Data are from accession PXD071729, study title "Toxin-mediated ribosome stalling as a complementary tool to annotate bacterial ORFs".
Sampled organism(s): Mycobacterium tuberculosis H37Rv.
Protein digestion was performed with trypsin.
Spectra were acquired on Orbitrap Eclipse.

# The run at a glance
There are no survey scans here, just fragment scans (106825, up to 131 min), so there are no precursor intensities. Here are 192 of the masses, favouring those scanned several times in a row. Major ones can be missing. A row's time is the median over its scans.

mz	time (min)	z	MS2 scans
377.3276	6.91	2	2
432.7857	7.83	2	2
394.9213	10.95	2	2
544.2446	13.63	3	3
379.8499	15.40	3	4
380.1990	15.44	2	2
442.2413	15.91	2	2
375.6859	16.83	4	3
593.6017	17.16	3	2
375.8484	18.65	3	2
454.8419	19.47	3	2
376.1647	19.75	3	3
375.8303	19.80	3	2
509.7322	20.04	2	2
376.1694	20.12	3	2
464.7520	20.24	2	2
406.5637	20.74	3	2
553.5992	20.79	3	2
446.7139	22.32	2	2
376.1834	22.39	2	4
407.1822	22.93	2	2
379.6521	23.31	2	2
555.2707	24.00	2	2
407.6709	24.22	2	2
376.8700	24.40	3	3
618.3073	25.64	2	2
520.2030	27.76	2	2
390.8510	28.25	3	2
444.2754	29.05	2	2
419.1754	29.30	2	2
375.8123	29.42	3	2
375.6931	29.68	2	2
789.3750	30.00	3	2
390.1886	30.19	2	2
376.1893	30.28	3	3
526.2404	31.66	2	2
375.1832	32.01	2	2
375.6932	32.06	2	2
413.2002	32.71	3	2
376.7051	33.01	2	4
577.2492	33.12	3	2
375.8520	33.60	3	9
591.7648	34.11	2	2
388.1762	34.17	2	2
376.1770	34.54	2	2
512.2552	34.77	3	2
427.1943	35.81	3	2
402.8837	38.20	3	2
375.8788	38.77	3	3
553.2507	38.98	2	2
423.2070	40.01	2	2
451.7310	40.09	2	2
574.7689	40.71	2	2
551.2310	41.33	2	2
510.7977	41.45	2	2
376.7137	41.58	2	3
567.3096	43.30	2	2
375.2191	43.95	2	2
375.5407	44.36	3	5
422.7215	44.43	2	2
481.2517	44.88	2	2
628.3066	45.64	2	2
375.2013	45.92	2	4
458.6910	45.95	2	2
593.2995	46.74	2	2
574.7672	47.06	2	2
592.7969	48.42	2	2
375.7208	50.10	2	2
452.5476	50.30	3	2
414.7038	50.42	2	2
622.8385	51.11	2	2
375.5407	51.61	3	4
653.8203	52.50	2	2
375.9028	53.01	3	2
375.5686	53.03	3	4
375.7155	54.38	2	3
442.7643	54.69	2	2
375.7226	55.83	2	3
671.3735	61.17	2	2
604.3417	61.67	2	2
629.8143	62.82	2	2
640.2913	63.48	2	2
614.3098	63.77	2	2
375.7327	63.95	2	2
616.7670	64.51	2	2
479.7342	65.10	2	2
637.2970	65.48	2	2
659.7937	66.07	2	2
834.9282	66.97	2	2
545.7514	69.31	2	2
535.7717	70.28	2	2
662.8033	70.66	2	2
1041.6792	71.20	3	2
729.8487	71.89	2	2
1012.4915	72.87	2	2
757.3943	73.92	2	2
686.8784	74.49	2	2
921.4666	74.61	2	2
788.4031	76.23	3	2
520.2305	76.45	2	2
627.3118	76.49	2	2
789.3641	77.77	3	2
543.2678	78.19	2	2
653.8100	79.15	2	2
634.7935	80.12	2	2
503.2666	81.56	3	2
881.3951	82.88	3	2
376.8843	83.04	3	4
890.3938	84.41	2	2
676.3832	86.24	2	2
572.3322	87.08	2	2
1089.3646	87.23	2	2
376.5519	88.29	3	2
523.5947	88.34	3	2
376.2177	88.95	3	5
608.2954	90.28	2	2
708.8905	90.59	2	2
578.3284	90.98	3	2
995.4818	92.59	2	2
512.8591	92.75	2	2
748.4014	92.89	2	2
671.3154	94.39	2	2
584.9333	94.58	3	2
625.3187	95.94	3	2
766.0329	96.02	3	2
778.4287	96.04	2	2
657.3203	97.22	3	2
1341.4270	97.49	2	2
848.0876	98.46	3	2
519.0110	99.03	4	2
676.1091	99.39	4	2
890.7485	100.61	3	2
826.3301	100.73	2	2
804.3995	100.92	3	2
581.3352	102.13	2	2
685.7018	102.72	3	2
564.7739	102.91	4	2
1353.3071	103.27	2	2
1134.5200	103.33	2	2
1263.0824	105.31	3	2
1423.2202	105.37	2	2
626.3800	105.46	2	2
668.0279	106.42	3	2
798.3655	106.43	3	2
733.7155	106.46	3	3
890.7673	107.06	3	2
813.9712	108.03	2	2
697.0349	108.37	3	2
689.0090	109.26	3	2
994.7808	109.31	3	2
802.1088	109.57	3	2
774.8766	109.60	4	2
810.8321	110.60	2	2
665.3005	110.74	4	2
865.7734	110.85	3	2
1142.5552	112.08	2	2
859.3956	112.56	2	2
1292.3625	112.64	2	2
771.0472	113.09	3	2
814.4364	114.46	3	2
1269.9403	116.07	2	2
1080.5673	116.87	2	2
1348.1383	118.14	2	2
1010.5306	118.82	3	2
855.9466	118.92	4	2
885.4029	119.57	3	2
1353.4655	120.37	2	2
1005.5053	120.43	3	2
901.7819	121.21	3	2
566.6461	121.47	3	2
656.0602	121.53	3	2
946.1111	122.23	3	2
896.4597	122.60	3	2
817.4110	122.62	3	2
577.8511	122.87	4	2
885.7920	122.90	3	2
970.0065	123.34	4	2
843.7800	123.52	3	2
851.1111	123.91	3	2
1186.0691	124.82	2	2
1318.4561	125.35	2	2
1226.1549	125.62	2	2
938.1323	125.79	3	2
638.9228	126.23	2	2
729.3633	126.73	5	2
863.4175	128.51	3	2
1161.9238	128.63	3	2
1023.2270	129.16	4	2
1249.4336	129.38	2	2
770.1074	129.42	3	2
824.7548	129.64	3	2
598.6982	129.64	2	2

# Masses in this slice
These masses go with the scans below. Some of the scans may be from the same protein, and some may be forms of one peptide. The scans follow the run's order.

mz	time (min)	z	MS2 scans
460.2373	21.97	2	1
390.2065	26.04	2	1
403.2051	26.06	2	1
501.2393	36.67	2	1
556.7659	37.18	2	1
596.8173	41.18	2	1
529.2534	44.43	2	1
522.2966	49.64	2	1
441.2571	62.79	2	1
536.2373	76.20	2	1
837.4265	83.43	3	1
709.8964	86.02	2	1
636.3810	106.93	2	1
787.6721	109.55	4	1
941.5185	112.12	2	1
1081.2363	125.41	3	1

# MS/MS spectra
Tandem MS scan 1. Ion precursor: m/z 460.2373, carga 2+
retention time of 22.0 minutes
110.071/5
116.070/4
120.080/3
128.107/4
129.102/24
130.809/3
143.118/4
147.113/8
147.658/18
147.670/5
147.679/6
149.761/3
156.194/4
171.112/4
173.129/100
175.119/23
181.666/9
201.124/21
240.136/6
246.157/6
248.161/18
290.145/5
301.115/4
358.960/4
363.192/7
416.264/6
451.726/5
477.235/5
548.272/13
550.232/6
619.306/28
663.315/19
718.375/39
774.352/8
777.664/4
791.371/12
Best hit: KQIMEDR
Est. probability: 0.99
Assigned peaks:
175.12: y1
290.15: y2
550.23: y4
663.32: y5
791.37: y6
774.35: y6-NH3
240.14: b2-NH3
451.73: parent-NH3++
Probable co-eluting peptide: TVVAANDTK [z=2] - y1 147.11, b2 201.12, y2 248.16, y4 477.24, y5 548.27, y6 619.31, y7 718.38

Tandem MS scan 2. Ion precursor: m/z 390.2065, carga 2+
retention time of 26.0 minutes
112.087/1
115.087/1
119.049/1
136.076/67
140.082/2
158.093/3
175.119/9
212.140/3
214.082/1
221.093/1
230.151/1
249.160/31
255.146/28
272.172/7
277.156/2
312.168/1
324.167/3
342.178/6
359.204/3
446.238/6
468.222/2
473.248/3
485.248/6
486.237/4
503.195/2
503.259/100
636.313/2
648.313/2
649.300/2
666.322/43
Best hit: FVSSSPR
Est. probability: 0.95
Assigned peaks:
175.12: y1
272.17: y2
359.20: y3
446.24: y4
158.09: y1-NH3
255.15: y2-NH3
342.18: y3-NH3
112.09: imm(R-NH3)

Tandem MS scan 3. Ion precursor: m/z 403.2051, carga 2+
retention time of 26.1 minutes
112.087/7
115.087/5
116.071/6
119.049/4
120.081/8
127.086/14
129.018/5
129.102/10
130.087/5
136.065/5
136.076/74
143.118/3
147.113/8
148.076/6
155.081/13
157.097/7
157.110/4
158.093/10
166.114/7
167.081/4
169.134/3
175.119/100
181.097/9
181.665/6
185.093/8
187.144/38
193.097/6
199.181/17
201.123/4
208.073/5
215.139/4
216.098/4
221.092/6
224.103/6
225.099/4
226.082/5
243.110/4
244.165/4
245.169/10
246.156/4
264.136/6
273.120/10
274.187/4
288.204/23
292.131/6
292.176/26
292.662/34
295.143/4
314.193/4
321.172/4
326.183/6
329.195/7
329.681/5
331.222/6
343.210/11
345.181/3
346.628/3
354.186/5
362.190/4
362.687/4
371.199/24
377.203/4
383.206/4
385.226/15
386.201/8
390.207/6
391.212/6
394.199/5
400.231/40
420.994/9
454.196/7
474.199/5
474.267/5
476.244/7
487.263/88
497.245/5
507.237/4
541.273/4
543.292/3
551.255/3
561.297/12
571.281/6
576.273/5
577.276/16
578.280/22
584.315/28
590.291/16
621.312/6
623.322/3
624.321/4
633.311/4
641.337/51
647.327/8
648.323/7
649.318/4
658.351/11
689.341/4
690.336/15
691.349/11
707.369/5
Best hit: no peptide assigned
Part of the spectrum fits: YGPSGPAR [z=2] - y1 175.12, b2 221.09, y2 246.16, y3 343.21, y4 400.23, y5 487.26, y6 584.32, y7 641.34

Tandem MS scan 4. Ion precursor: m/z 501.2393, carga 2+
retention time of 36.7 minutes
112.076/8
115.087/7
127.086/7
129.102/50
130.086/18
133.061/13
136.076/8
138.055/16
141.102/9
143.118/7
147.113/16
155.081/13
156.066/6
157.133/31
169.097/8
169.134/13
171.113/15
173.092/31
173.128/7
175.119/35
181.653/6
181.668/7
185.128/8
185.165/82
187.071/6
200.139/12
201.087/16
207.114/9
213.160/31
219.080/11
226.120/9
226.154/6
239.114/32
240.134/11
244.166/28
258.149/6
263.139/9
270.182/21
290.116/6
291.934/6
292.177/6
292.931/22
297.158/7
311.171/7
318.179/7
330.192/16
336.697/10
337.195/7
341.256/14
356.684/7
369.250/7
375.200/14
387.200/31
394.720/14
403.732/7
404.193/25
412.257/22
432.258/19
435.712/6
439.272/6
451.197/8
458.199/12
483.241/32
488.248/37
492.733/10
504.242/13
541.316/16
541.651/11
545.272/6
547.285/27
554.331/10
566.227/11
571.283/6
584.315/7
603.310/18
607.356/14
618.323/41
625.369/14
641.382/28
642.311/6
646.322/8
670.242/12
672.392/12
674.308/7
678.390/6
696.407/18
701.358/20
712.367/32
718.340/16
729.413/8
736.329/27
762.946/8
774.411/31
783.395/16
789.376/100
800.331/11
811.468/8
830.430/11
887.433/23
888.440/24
Best hit: AM[Oxidation]APLDPDR
Est. probability: 0.90
Assigned peaks:
175.12: y1
387.20: y3
712.37: y6
356.68: y6++
783.40: y7
219.08: b2
290.12: b3
155.08: b2-CH4SO
226.12: b3-CH4SO
492.73: parent-NH3++
Probable co-eluting peptide: LVADVEGGNK [z=2] - y1 147.11, b2 213.16, y3 318.18, y4 375.20, y5 504.24, y6 603.31, y7 718.34, y8 789.38, y9 888.44

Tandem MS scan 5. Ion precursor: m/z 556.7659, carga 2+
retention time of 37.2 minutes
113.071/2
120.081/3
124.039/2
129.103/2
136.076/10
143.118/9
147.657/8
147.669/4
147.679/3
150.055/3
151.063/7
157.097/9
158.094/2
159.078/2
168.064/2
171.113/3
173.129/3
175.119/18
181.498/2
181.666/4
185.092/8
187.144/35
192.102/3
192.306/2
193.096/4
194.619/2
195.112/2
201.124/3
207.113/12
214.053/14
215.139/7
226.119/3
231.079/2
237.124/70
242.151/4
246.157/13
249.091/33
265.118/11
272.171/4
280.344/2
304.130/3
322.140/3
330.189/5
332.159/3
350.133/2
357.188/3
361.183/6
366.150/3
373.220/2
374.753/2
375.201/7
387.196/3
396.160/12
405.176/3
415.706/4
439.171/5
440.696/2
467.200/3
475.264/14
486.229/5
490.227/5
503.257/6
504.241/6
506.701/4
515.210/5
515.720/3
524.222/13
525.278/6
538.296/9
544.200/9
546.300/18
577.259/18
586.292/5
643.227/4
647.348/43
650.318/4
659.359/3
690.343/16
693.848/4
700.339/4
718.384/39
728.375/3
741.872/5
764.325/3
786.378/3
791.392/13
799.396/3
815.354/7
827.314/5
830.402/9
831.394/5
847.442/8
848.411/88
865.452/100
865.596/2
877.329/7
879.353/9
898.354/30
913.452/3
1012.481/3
Best hit: TYGTLSEGER
Est. probability: 0.99
Assigned peaks:
175.12: y1
361.18: y3
490.23: y4
577.26: y5
690.34: y6
791.39: y7
848.41: y8
265.12: b2
322.14: b3
158.09: y1-NH3
387.20: y7-H2O++
830.40: y8-H2O
415.71: y8-H2O++
304.13: b3-H2O
405.18: b4-H2O
237.12: a2
136.08: imm(Y)
Probable co-eluting peptide: TM[Oxidation]FATAGAATR [z=2] - b2 249.09, b3 396.16, b4 467.20, y5 475.26, y6 546.30, y7 647.35, y8 718.38, y9 865.45

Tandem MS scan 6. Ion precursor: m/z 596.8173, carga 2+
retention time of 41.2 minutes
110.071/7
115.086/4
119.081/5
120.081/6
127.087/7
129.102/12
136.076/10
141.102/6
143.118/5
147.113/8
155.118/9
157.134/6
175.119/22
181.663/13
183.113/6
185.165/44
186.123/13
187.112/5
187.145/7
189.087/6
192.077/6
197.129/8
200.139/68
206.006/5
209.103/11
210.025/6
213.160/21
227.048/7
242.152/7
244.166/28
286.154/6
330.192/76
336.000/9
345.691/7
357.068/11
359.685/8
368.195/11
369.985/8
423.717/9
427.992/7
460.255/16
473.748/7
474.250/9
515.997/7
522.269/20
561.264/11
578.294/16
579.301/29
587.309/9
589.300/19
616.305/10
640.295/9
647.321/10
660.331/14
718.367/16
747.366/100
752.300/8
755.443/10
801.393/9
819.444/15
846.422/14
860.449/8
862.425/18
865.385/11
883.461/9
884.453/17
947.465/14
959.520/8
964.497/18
Best hit: unknown

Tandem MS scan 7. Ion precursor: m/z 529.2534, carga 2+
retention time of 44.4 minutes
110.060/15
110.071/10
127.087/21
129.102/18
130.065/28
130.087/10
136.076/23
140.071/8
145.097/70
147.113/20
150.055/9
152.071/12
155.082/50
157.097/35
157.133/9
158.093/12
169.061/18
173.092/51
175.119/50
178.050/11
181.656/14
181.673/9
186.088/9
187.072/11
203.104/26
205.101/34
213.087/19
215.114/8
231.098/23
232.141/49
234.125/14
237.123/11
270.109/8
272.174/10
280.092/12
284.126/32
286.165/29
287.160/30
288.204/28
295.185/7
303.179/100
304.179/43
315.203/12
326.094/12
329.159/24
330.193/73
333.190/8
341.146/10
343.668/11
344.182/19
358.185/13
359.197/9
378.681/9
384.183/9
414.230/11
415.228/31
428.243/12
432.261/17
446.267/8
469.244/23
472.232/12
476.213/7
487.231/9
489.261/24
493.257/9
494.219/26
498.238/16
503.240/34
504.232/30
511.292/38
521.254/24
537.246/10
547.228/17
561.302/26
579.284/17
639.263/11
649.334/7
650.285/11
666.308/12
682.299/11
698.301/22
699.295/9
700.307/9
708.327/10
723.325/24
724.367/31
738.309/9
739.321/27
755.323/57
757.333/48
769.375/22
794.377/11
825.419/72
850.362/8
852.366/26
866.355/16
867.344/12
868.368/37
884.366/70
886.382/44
Best hit: TMTYEVTGR
Est. probability: 0.99
Assigned peaks:
175.12: y1
232.14: y2
333.19: y3
432.26: y4
561.30: y5
724.37: y6
825.42: y7
158.09: y1-NH3
215.11: y2-NH3
415.23: y4-NH3
205.10: a2
136.08: imm(Y)

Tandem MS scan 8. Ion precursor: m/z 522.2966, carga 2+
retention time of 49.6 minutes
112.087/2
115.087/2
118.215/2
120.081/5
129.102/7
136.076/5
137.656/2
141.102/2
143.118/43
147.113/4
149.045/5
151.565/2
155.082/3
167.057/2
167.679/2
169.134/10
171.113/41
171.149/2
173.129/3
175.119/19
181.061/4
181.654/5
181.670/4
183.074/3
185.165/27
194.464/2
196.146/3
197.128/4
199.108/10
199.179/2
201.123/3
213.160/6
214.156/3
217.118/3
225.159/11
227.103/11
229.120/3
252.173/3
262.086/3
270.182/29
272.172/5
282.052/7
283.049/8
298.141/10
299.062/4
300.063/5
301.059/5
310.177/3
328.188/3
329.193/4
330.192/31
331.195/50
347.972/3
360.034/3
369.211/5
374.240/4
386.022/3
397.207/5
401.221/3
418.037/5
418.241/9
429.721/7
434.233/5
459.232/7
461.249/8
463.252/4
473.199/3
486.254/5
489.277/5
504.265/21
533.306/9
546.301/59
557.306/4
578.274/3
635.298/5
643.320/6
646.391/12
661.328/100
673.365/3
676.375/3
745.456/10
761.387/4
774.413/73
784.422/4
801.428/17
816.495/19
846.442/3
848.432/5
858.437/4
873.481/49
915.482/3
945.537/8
Best hit: AVVIDGAGSVR
Est. probability: 0.99
Assigned peaks:
175.12: y1
418.24: y4
489.28: y5
546.30: y6
661.33: y7
774.41: y8
873.48: y9
171.11: b2
270.18: b3
643.32: y7-H2O
252.17: b3-H2O
143.12: a2
185.17: internal VI-CO
201.12: internal ID-CO
213.16: internal VI
229.12: internal ID
328.19: internal VID
112.09: imm(R-NH3)
Probable co-eluting peptide: PEAVIVSTAR [z=2] - b2 227.10, b3 298.14, b4 397.21, y5 533.31, y6 646.39, y7 745.46, y8 816.50, y9 945.54

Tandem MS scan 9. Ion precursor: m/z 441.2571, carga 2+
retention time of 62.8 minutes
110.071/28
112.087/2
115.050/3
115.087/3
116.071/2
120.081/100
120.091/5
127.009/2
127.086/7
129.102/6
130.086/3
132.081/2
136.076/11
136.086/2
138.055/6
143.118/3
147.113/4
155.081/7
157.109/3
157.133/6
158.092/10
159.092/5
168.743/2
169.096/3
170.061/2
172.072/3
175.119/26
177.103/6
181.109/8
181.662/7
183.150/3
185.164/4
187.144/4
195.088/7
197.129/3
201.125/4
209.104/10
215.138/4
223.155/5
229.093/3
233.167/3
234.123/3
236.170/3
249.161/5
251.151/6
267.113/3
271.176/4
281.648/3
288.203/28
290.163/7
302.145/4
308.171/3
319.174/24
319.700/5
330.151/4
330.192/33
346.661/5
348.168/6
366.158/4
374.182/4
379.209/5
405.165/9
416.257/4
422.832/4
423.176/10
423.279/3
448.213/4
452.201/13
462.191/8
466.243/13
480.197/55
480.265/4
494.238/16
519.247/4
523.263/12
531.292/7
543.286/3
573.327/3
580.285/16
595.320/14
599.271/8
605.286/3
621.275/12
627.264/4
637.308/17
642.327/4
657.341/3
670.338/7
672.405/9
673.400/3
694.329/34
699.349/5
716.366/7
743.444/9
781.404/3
Best hit: HAVAVDLR selected as M+1
Est. probability: 0.85
Assigned peaks:
175.12: y1
288.20: y2
672.41: y6
743.44: y7
209.10: b2
308.17: b3
379.21: b4
157.11: y1-H2O
158.09: y1-NH3
271.18: y2-NH3
290.16: b3-H2O
181.11: a2
110.07: imm(H)
112.09: imm(R-NH3)
Probable co-eluting peptide: HGGGGGGFGGGGFGSR [z=3] - b2 195.09, y3 319.17, b6 423.18, y4 466.24, b7 480.20, y5 523.26, y6 580.29, b8 627.26, y7 637.31, y8 694.33

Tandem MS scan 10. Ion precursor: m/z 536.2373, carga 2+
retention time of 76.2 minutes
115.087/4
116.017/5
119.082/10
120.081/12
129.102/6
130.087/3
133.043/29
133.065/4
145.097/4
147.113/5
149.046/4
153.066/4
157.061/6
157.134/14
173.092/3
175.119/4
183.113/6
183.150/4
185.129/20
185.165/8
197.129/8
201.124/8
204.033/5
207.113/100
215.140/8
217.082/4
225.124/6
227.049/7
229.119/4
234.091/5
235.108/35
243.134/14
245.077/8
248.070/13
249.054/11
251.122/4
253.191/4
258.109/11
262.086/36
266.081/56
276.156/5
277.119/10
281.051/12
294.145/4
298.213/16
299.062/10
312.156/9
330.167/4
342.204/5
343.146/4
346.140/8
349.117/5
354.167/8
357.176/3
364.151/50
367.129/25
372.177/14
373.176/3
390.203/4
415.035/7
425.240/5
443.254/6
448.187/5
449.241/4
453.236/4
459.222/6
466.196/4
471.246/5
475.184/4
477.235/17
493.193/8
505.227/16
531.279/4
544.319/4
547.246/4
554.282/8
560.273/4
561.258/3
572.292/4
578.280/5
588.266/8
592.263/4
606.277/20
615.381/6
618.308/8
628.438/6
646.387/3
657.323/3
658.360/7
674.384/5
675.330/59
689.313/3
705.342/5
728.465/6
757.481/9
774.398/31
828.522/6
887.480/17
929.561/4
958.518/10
Best hit: SFEIEVTC[Carbamidomethyl]S
Est. probability: 0.99
Assigned peaks:
266.08: y2
367.13: y3
466.20: y4
235.11: b2
364.15: b3
477.24: b4
606.28: b5
705.34: b6
248.07: y2-H2O
349.12: y3-H2O
448.19: y4-H2O
346.14: b3-H2O
459.22: b4-H2O
588.27: b5-H2O
207.11: a2
449.24: a4
578.28: a5
312.16: internal EVT-H2O
330.17: internal EVT
342.20: internal IEV
354.17: internal EIE-H2O
372.18: internal EIE
390.20: internal FEI
471.25: internal EIEV
120.08: imm(F)
133.04: imm(C(cam))
Probable co-eluting peptide: LALVGLGGDEK [z=2] - y1 147.11, b2 185.13, y2 276.16, b3 298.21, y5 505.23, y6 618.31, y7 675.33, y8 774.40, y9 887.48, y10 958.52

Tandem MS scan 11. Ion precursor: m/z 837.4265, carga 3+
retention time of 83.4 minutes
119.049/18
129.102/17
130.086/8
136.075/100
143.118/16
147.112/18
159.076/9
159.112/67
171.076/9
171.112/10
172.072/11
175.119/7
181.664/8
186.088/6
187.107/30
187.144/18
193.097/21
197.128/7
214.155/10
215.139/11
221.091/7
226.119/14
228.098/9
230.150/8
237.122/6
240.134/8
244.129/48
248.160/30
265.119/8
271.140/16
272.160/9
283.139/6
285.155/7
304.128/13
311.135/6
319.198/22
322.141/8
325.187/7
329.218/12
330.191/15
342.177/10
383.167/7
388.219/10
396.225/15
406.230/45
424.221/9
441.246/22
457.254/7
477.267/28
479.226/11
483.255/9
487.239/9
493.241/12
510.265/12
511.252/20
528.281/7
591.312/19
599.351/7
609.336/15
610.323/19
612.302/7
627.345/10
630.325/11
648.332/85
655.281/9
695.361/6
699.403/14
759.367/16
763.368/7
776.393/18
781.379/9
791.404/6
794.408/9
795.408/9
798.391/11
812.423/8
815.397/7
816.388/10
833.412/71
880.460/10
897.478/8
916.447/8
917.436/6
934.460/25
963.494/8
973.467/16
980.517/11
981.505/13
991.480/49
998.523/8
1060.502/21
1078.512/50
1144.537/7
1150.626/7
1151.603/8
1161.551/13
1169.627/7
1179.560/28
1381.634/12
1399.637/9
Best hit: SVGLGNVNGVTLGYTSGTGQGNASATK
Est. probability: 0.90
Assigned peaks:
147.11: y1
248.16: y2
319.20: y3
406.23: y4
477.27: y5
591.31: y6
648.33: y7
776.39: y8
833.41: y9
934.46: y10
991.48: y11
1078.51: y12
1179.56: y13
1399.64: y15
187.11: b2
244.13: b3
528.28: b6
627.35: b7
897.48: b10
998.52: b11
129.10: y1-H2O
130.09: y1-NH3
230.15: y2-H2O
388.22: y4-H2O
630.33: y7-H2O
759.37: y8-NH3
815.40: y9-H2O
816.39: y9-NH3
916.45: y10-H2O
917.44: y10-NH3
973.47: y11-H2O
487.24: y11-H2O++
1060.50: y12-H2O
1161.55: y13-H2O
1381.63: y15-H2O
798.39: y17-H2O++
226.12: b3-H2O
396.23: b5-H2O
510.27: b6-H2O
511.25: b6-NH3
609.34: b7-H2O
610.32: b7-NH3
781.38: b9-NH3
880.46: b10-NH3
980.52: b11-H2O
981.51: b11-NH3
1150.63: b13-H2O
1151.60: b13-NH3
159.11: a2
599.35: a7
143.12: internal GL-CO
159.08: internal GT
171.11: internal GL
172.07: internal GN
186.09: internal GQ
187.14: internal TL-CO
193.10: internal GY-CO
197.13: internal TL-H2O
215.14: internal TL
221.09: internal GY
237.12: internal YT-CO
265.12: internal YT
271.14: internal GNV
272.16: internal TLG
285.16: internal LGN
304.13: internal GYT-H2O
322.14: internal GYT
342.18: internal GLGN
136.08: imm(Y)

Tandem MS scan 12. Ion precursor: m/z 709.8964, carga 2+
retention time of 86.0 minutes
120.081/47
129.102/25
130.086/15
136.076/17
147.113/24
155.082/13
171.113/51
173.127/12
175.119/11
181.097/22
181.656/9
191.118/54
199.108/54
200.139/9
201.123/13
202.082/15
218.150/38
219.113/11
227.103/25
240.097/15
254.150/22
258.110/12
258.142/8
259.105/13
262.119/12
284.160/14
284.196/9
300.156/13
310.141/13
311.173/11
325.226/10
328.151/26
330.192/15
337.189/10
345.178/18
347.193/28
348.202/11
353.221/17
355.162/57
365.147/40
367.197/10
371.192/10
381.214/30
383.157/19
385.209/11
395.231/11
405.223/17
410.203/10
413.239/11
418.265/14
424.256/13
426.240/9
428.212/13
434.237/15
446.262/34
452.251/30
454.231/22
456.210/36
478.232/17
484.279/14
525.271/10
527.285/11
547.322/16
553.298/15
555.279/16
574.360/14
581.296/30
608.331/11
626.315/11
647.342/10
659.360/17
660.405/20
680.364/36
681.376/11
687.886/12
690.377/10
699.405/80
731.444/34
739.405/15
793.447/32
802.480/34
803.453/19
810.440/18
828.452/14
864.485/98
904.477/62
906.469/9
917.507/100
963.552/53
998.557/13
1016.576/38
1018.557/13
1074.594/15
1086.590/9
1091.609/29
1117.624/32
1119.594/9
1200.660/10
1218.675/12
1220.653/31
Best hit: LSTTVDAALLTSAR
Est. probability: 0.99
Assigned peaks:
175.12: y1
434.24: y4
547.32: y5
660.41: y6
731.44: y7
802.48: y8
917.51: y9
1016.58: y10
1117.62: y11
1218.68: y12
201.12: b2
998.56: y10-H2O
1200.66: y12-H2O
284.16: b3-H2O
385.21: b4-H2O
484.28: b5-H2O
173.13: a2
Probable co-eluting peptide: TPEQVALVEAYAK [z=2] - y1 147.11, b2 199.11, y2 218.15, b3 328.15, y3 381.21, y4 452.25, b4 456.21, b5 555.28, y5 581.30, b6 626.32, y6 680.36, b7 739.41, y7 793.45, y8 864.49, y9 963.55, y10 1091.61, y11 1220.65

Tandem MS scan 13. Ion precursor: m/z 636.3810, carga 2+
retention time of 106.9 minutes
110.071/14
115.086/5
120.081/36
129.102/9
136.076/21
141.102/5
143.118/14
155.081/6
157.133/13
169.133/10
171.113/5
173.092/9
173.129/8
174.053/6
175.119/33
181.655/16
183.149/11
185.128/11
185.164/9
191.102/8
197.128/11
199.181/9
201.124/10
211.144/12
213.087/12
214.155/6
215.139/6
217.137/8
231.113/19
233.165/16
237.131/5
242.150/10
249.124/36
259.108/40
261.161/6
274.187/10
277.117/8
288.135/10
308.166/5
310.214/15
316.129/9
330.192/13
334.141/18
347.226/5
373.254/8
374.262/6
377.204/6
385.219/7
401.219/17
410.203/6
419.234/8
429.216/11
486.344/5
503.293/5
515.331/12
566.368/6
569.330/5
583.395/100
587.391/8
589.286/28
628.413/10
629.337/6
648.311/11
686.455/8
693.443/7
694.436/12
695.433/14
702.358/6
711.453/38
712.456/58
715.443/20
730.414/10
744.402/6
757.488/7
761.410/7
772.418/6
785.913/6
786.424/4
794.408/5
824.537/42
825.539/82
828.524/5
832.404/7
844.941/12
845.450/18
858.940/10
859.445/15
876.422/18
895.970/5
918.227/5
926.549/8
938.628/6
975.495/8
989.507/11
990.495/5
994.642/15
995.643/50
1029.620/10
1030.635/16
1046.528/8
Best hit: EFGLLQPIVVR selected as M+1
Est. probability: 0.90
Assigned peaks:
175.12: y1
274.19: y2
373.25: y3
486.34: y4
583.40: y5
711.45: y6
824.54: y7
994.64: y9
277.12: b2
334.14: b3
566.37: y5-NH3
259.11: b2-H2O
316.13: b3-H2O
429.22: b4-H2O
249.12: a2
310.21: internal PIV
120.08: imm(F)
712.46: y6 M+1
825.54: y7 M+1
995.64: y9 M+1

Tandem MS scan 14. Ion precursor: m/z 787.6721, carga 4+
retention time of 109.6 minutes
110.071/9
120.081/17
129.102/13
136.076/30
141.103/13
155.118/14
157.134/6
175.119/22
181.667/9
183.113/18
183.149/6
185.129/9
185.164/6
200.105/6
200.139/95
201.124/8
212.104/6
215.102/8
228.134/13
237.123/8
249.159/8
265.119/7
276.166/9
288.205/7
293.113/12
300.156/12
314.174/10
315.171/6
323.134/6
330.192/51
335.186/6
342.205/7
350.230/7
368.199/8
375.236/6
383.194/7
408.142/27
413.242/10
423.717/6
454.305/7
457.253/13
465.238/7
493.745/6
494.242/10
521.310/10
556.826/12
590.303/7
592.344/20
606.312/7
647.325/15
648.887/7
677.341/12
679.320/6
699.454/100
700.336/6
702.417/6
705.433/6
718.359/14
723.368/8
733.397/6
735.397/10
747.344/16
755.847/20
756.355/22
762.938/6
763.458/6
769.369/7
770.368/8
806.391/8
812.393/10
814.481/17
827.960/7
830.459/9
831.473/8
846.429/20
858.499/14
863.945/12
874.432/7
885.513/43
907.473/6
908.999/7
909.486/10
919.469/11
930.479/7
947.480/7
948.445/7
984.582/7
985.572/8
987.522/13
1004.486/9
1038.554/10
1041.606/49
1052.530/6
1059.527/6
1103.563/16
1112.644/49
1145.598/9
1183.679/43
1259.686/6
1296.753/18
Best hit: not identified
Part of the spectrum fits: NLPAGHGLNAQTGVYEDLLAAGVADPVKVTR [z=4] - y1 175.12, b2 228.13, y2 276.17, y3 375.24, b6 590.30, b7 647.33, y6 699.45, y7 814.48, y8 885.51, y9 984.58, y10 1041.61, y11 1112.64, y12 1183.68

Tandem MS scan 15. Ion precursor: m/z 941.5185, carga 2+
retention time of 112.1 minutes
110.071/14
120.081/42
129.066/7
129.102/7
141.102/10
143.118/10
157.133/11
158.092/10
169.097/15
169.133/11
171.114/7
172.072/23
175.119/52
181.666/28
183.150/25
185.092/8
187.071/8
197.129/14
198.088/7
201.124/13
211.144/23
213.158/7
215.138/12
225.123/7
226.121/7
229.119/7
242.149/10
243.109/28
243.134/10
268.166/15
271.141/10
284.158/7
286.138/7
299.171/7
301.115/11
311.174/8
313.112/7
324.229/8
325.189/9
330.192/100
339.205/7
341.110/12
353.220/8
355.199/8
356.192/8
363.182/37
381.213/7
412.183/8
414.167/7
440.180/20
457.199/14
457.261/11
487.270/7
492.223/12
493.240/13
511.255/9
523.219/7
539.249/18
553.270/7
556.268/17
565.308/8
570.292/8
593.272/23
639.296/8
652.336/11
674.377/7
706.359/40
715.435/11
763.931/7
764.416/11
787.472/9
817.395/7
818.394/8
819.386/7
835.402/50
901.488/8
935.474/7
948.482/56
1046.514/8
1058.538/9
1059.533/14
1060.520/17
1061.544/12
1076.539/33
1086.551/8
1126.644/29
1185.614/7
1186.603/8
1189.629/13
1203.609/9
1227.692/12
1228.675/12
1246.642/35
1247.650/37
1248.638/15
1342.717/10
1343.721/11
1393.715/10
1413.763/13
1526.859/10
Best hit: GNAIIADTPLELSALVER
Est. probability: 0.90
Assigned peaks:
175.12: y1
674.38: y6
787.47: y7
1126.64: y10
1227.69: y11
1342.72: y12
1413.76: y13
1526.86: y14
763.93: y14++
172.07: b2
243.11: b3
356.19: b4
158.09: y1-NH3
1343.72: y12 M+1

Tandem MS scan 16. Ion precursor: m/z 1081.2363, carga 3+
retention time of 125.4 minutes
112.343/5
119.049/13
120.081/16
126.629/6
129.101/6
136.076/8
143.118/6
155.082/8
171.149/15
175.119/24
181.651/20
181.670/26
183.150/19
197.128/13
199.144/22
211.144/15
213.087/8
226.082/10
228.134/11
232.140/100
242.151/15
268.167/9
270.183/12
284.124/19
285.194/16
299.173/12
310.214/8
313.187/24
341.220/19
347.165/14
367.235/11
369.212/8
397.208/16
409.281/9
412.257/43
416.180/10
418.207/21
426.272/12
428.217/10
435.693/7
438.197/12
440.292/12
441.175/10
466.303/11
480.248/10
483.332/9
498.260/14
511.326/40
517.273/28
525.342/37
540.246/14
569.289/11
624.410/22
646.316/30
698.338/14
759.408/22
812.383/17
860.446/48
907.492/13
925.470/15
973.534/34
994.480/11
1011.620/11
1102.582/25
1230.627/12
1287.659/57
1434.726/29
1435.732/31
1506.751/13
Best hit: VVAAGLLPDALTAENLSTAFGQEITLEVADGR
Est. probability: 0.99
Assigned peaks:
175.12: y1
232.14: y2
347.17: y3
418.21: y4
517.27: y5
646.32: y6
759.41: y7
860.45: y8
973.53: y9
1102.58: y10
1230.63: y11
1287.66: y12
1434.73: y13
199.14: b2
270.18: b3
341.22: b4
511.33: b6
624.41: b7
171.15: a2
483.33: a6
183.15: internal LP-CO
211.14: internal LP
213.09: internal PD
228.13: internal NL
242.15: internal VAA
284.12: internal PDA
299.17: internal VAAG
313.19: internal AAGL
397.21: internal LPDA
416.18: internal TAEN
428.22: internal AENL
498.26: internal PDALT
120.08: imm(F)
1435.73: y13 M+1

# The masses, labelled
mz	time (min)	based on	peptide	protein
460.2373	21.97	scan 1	KQIMEDR	log
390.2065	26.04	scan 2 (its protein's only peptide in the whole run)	FVSSSPR	Uncharacterized protein (A0A916L7K7) (rests on one peptide)
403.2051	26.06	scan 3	unknown	-
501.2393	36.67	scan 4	AM[Oxidation]APLDPDR	zwf1
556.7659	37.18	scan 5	TYGTLSEGER	Probable conserved ATP-binding protein ABC transporter (I6YF11)
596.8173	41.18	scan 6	unknown	-
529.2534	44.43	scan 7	TMTYEVTGR	echA4
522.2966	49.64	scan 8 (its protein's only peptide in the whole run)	AVVIDGAGSVR	Rv1895 (rests on one peptide)
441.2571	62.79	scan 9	HAVAVDLR selected as M+1	Rv3399 (or a close relative)
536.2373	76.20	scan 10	SFEIEVTC[Carbamidomethyl]S	lpqH
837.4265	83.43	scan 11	SVGLGNVNGVTLGYTSGTGQGNASATK	lpqH
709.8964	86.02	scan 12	LSTTVDAALLTSAR	mazE5
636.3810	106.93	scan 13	EFGLLQPIVVR selected as M+1	parB
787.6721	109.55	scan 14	unknown	-
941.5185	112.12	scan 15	GNAIIADTPLELSALVER	echA4
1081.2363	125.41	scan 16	VVAAGLLPDALTAENLSTAFGQEITLEVADGR	Probable conserved ATP-binding protein ABC transporter (I6YF11)

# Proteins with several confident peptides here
- Scans 5 and 16: 2 peptides of Probable conserved ATP-binding protein ABC transporter (Rv3041c, I6YF11). These scans cover residues 157-166 and 240-271 of its 287 residues.
- Scans 7 and 15: 2 peptides of Possible enoyl-CoA hydratase EchA4 (Enoyl hydrase) (Unsaturated acyl-CoA hydratase) (Crotonase) (echA4, I6Y8F2). These scans cover residues 15-23 and 35-52 of its 312 residues.
- Scans 10 and 11: 2 peptides of Lipoprotein LpqH (lpqH, P9WK61). These scans cover residues 99-125 and 151-159 of its 159 residues.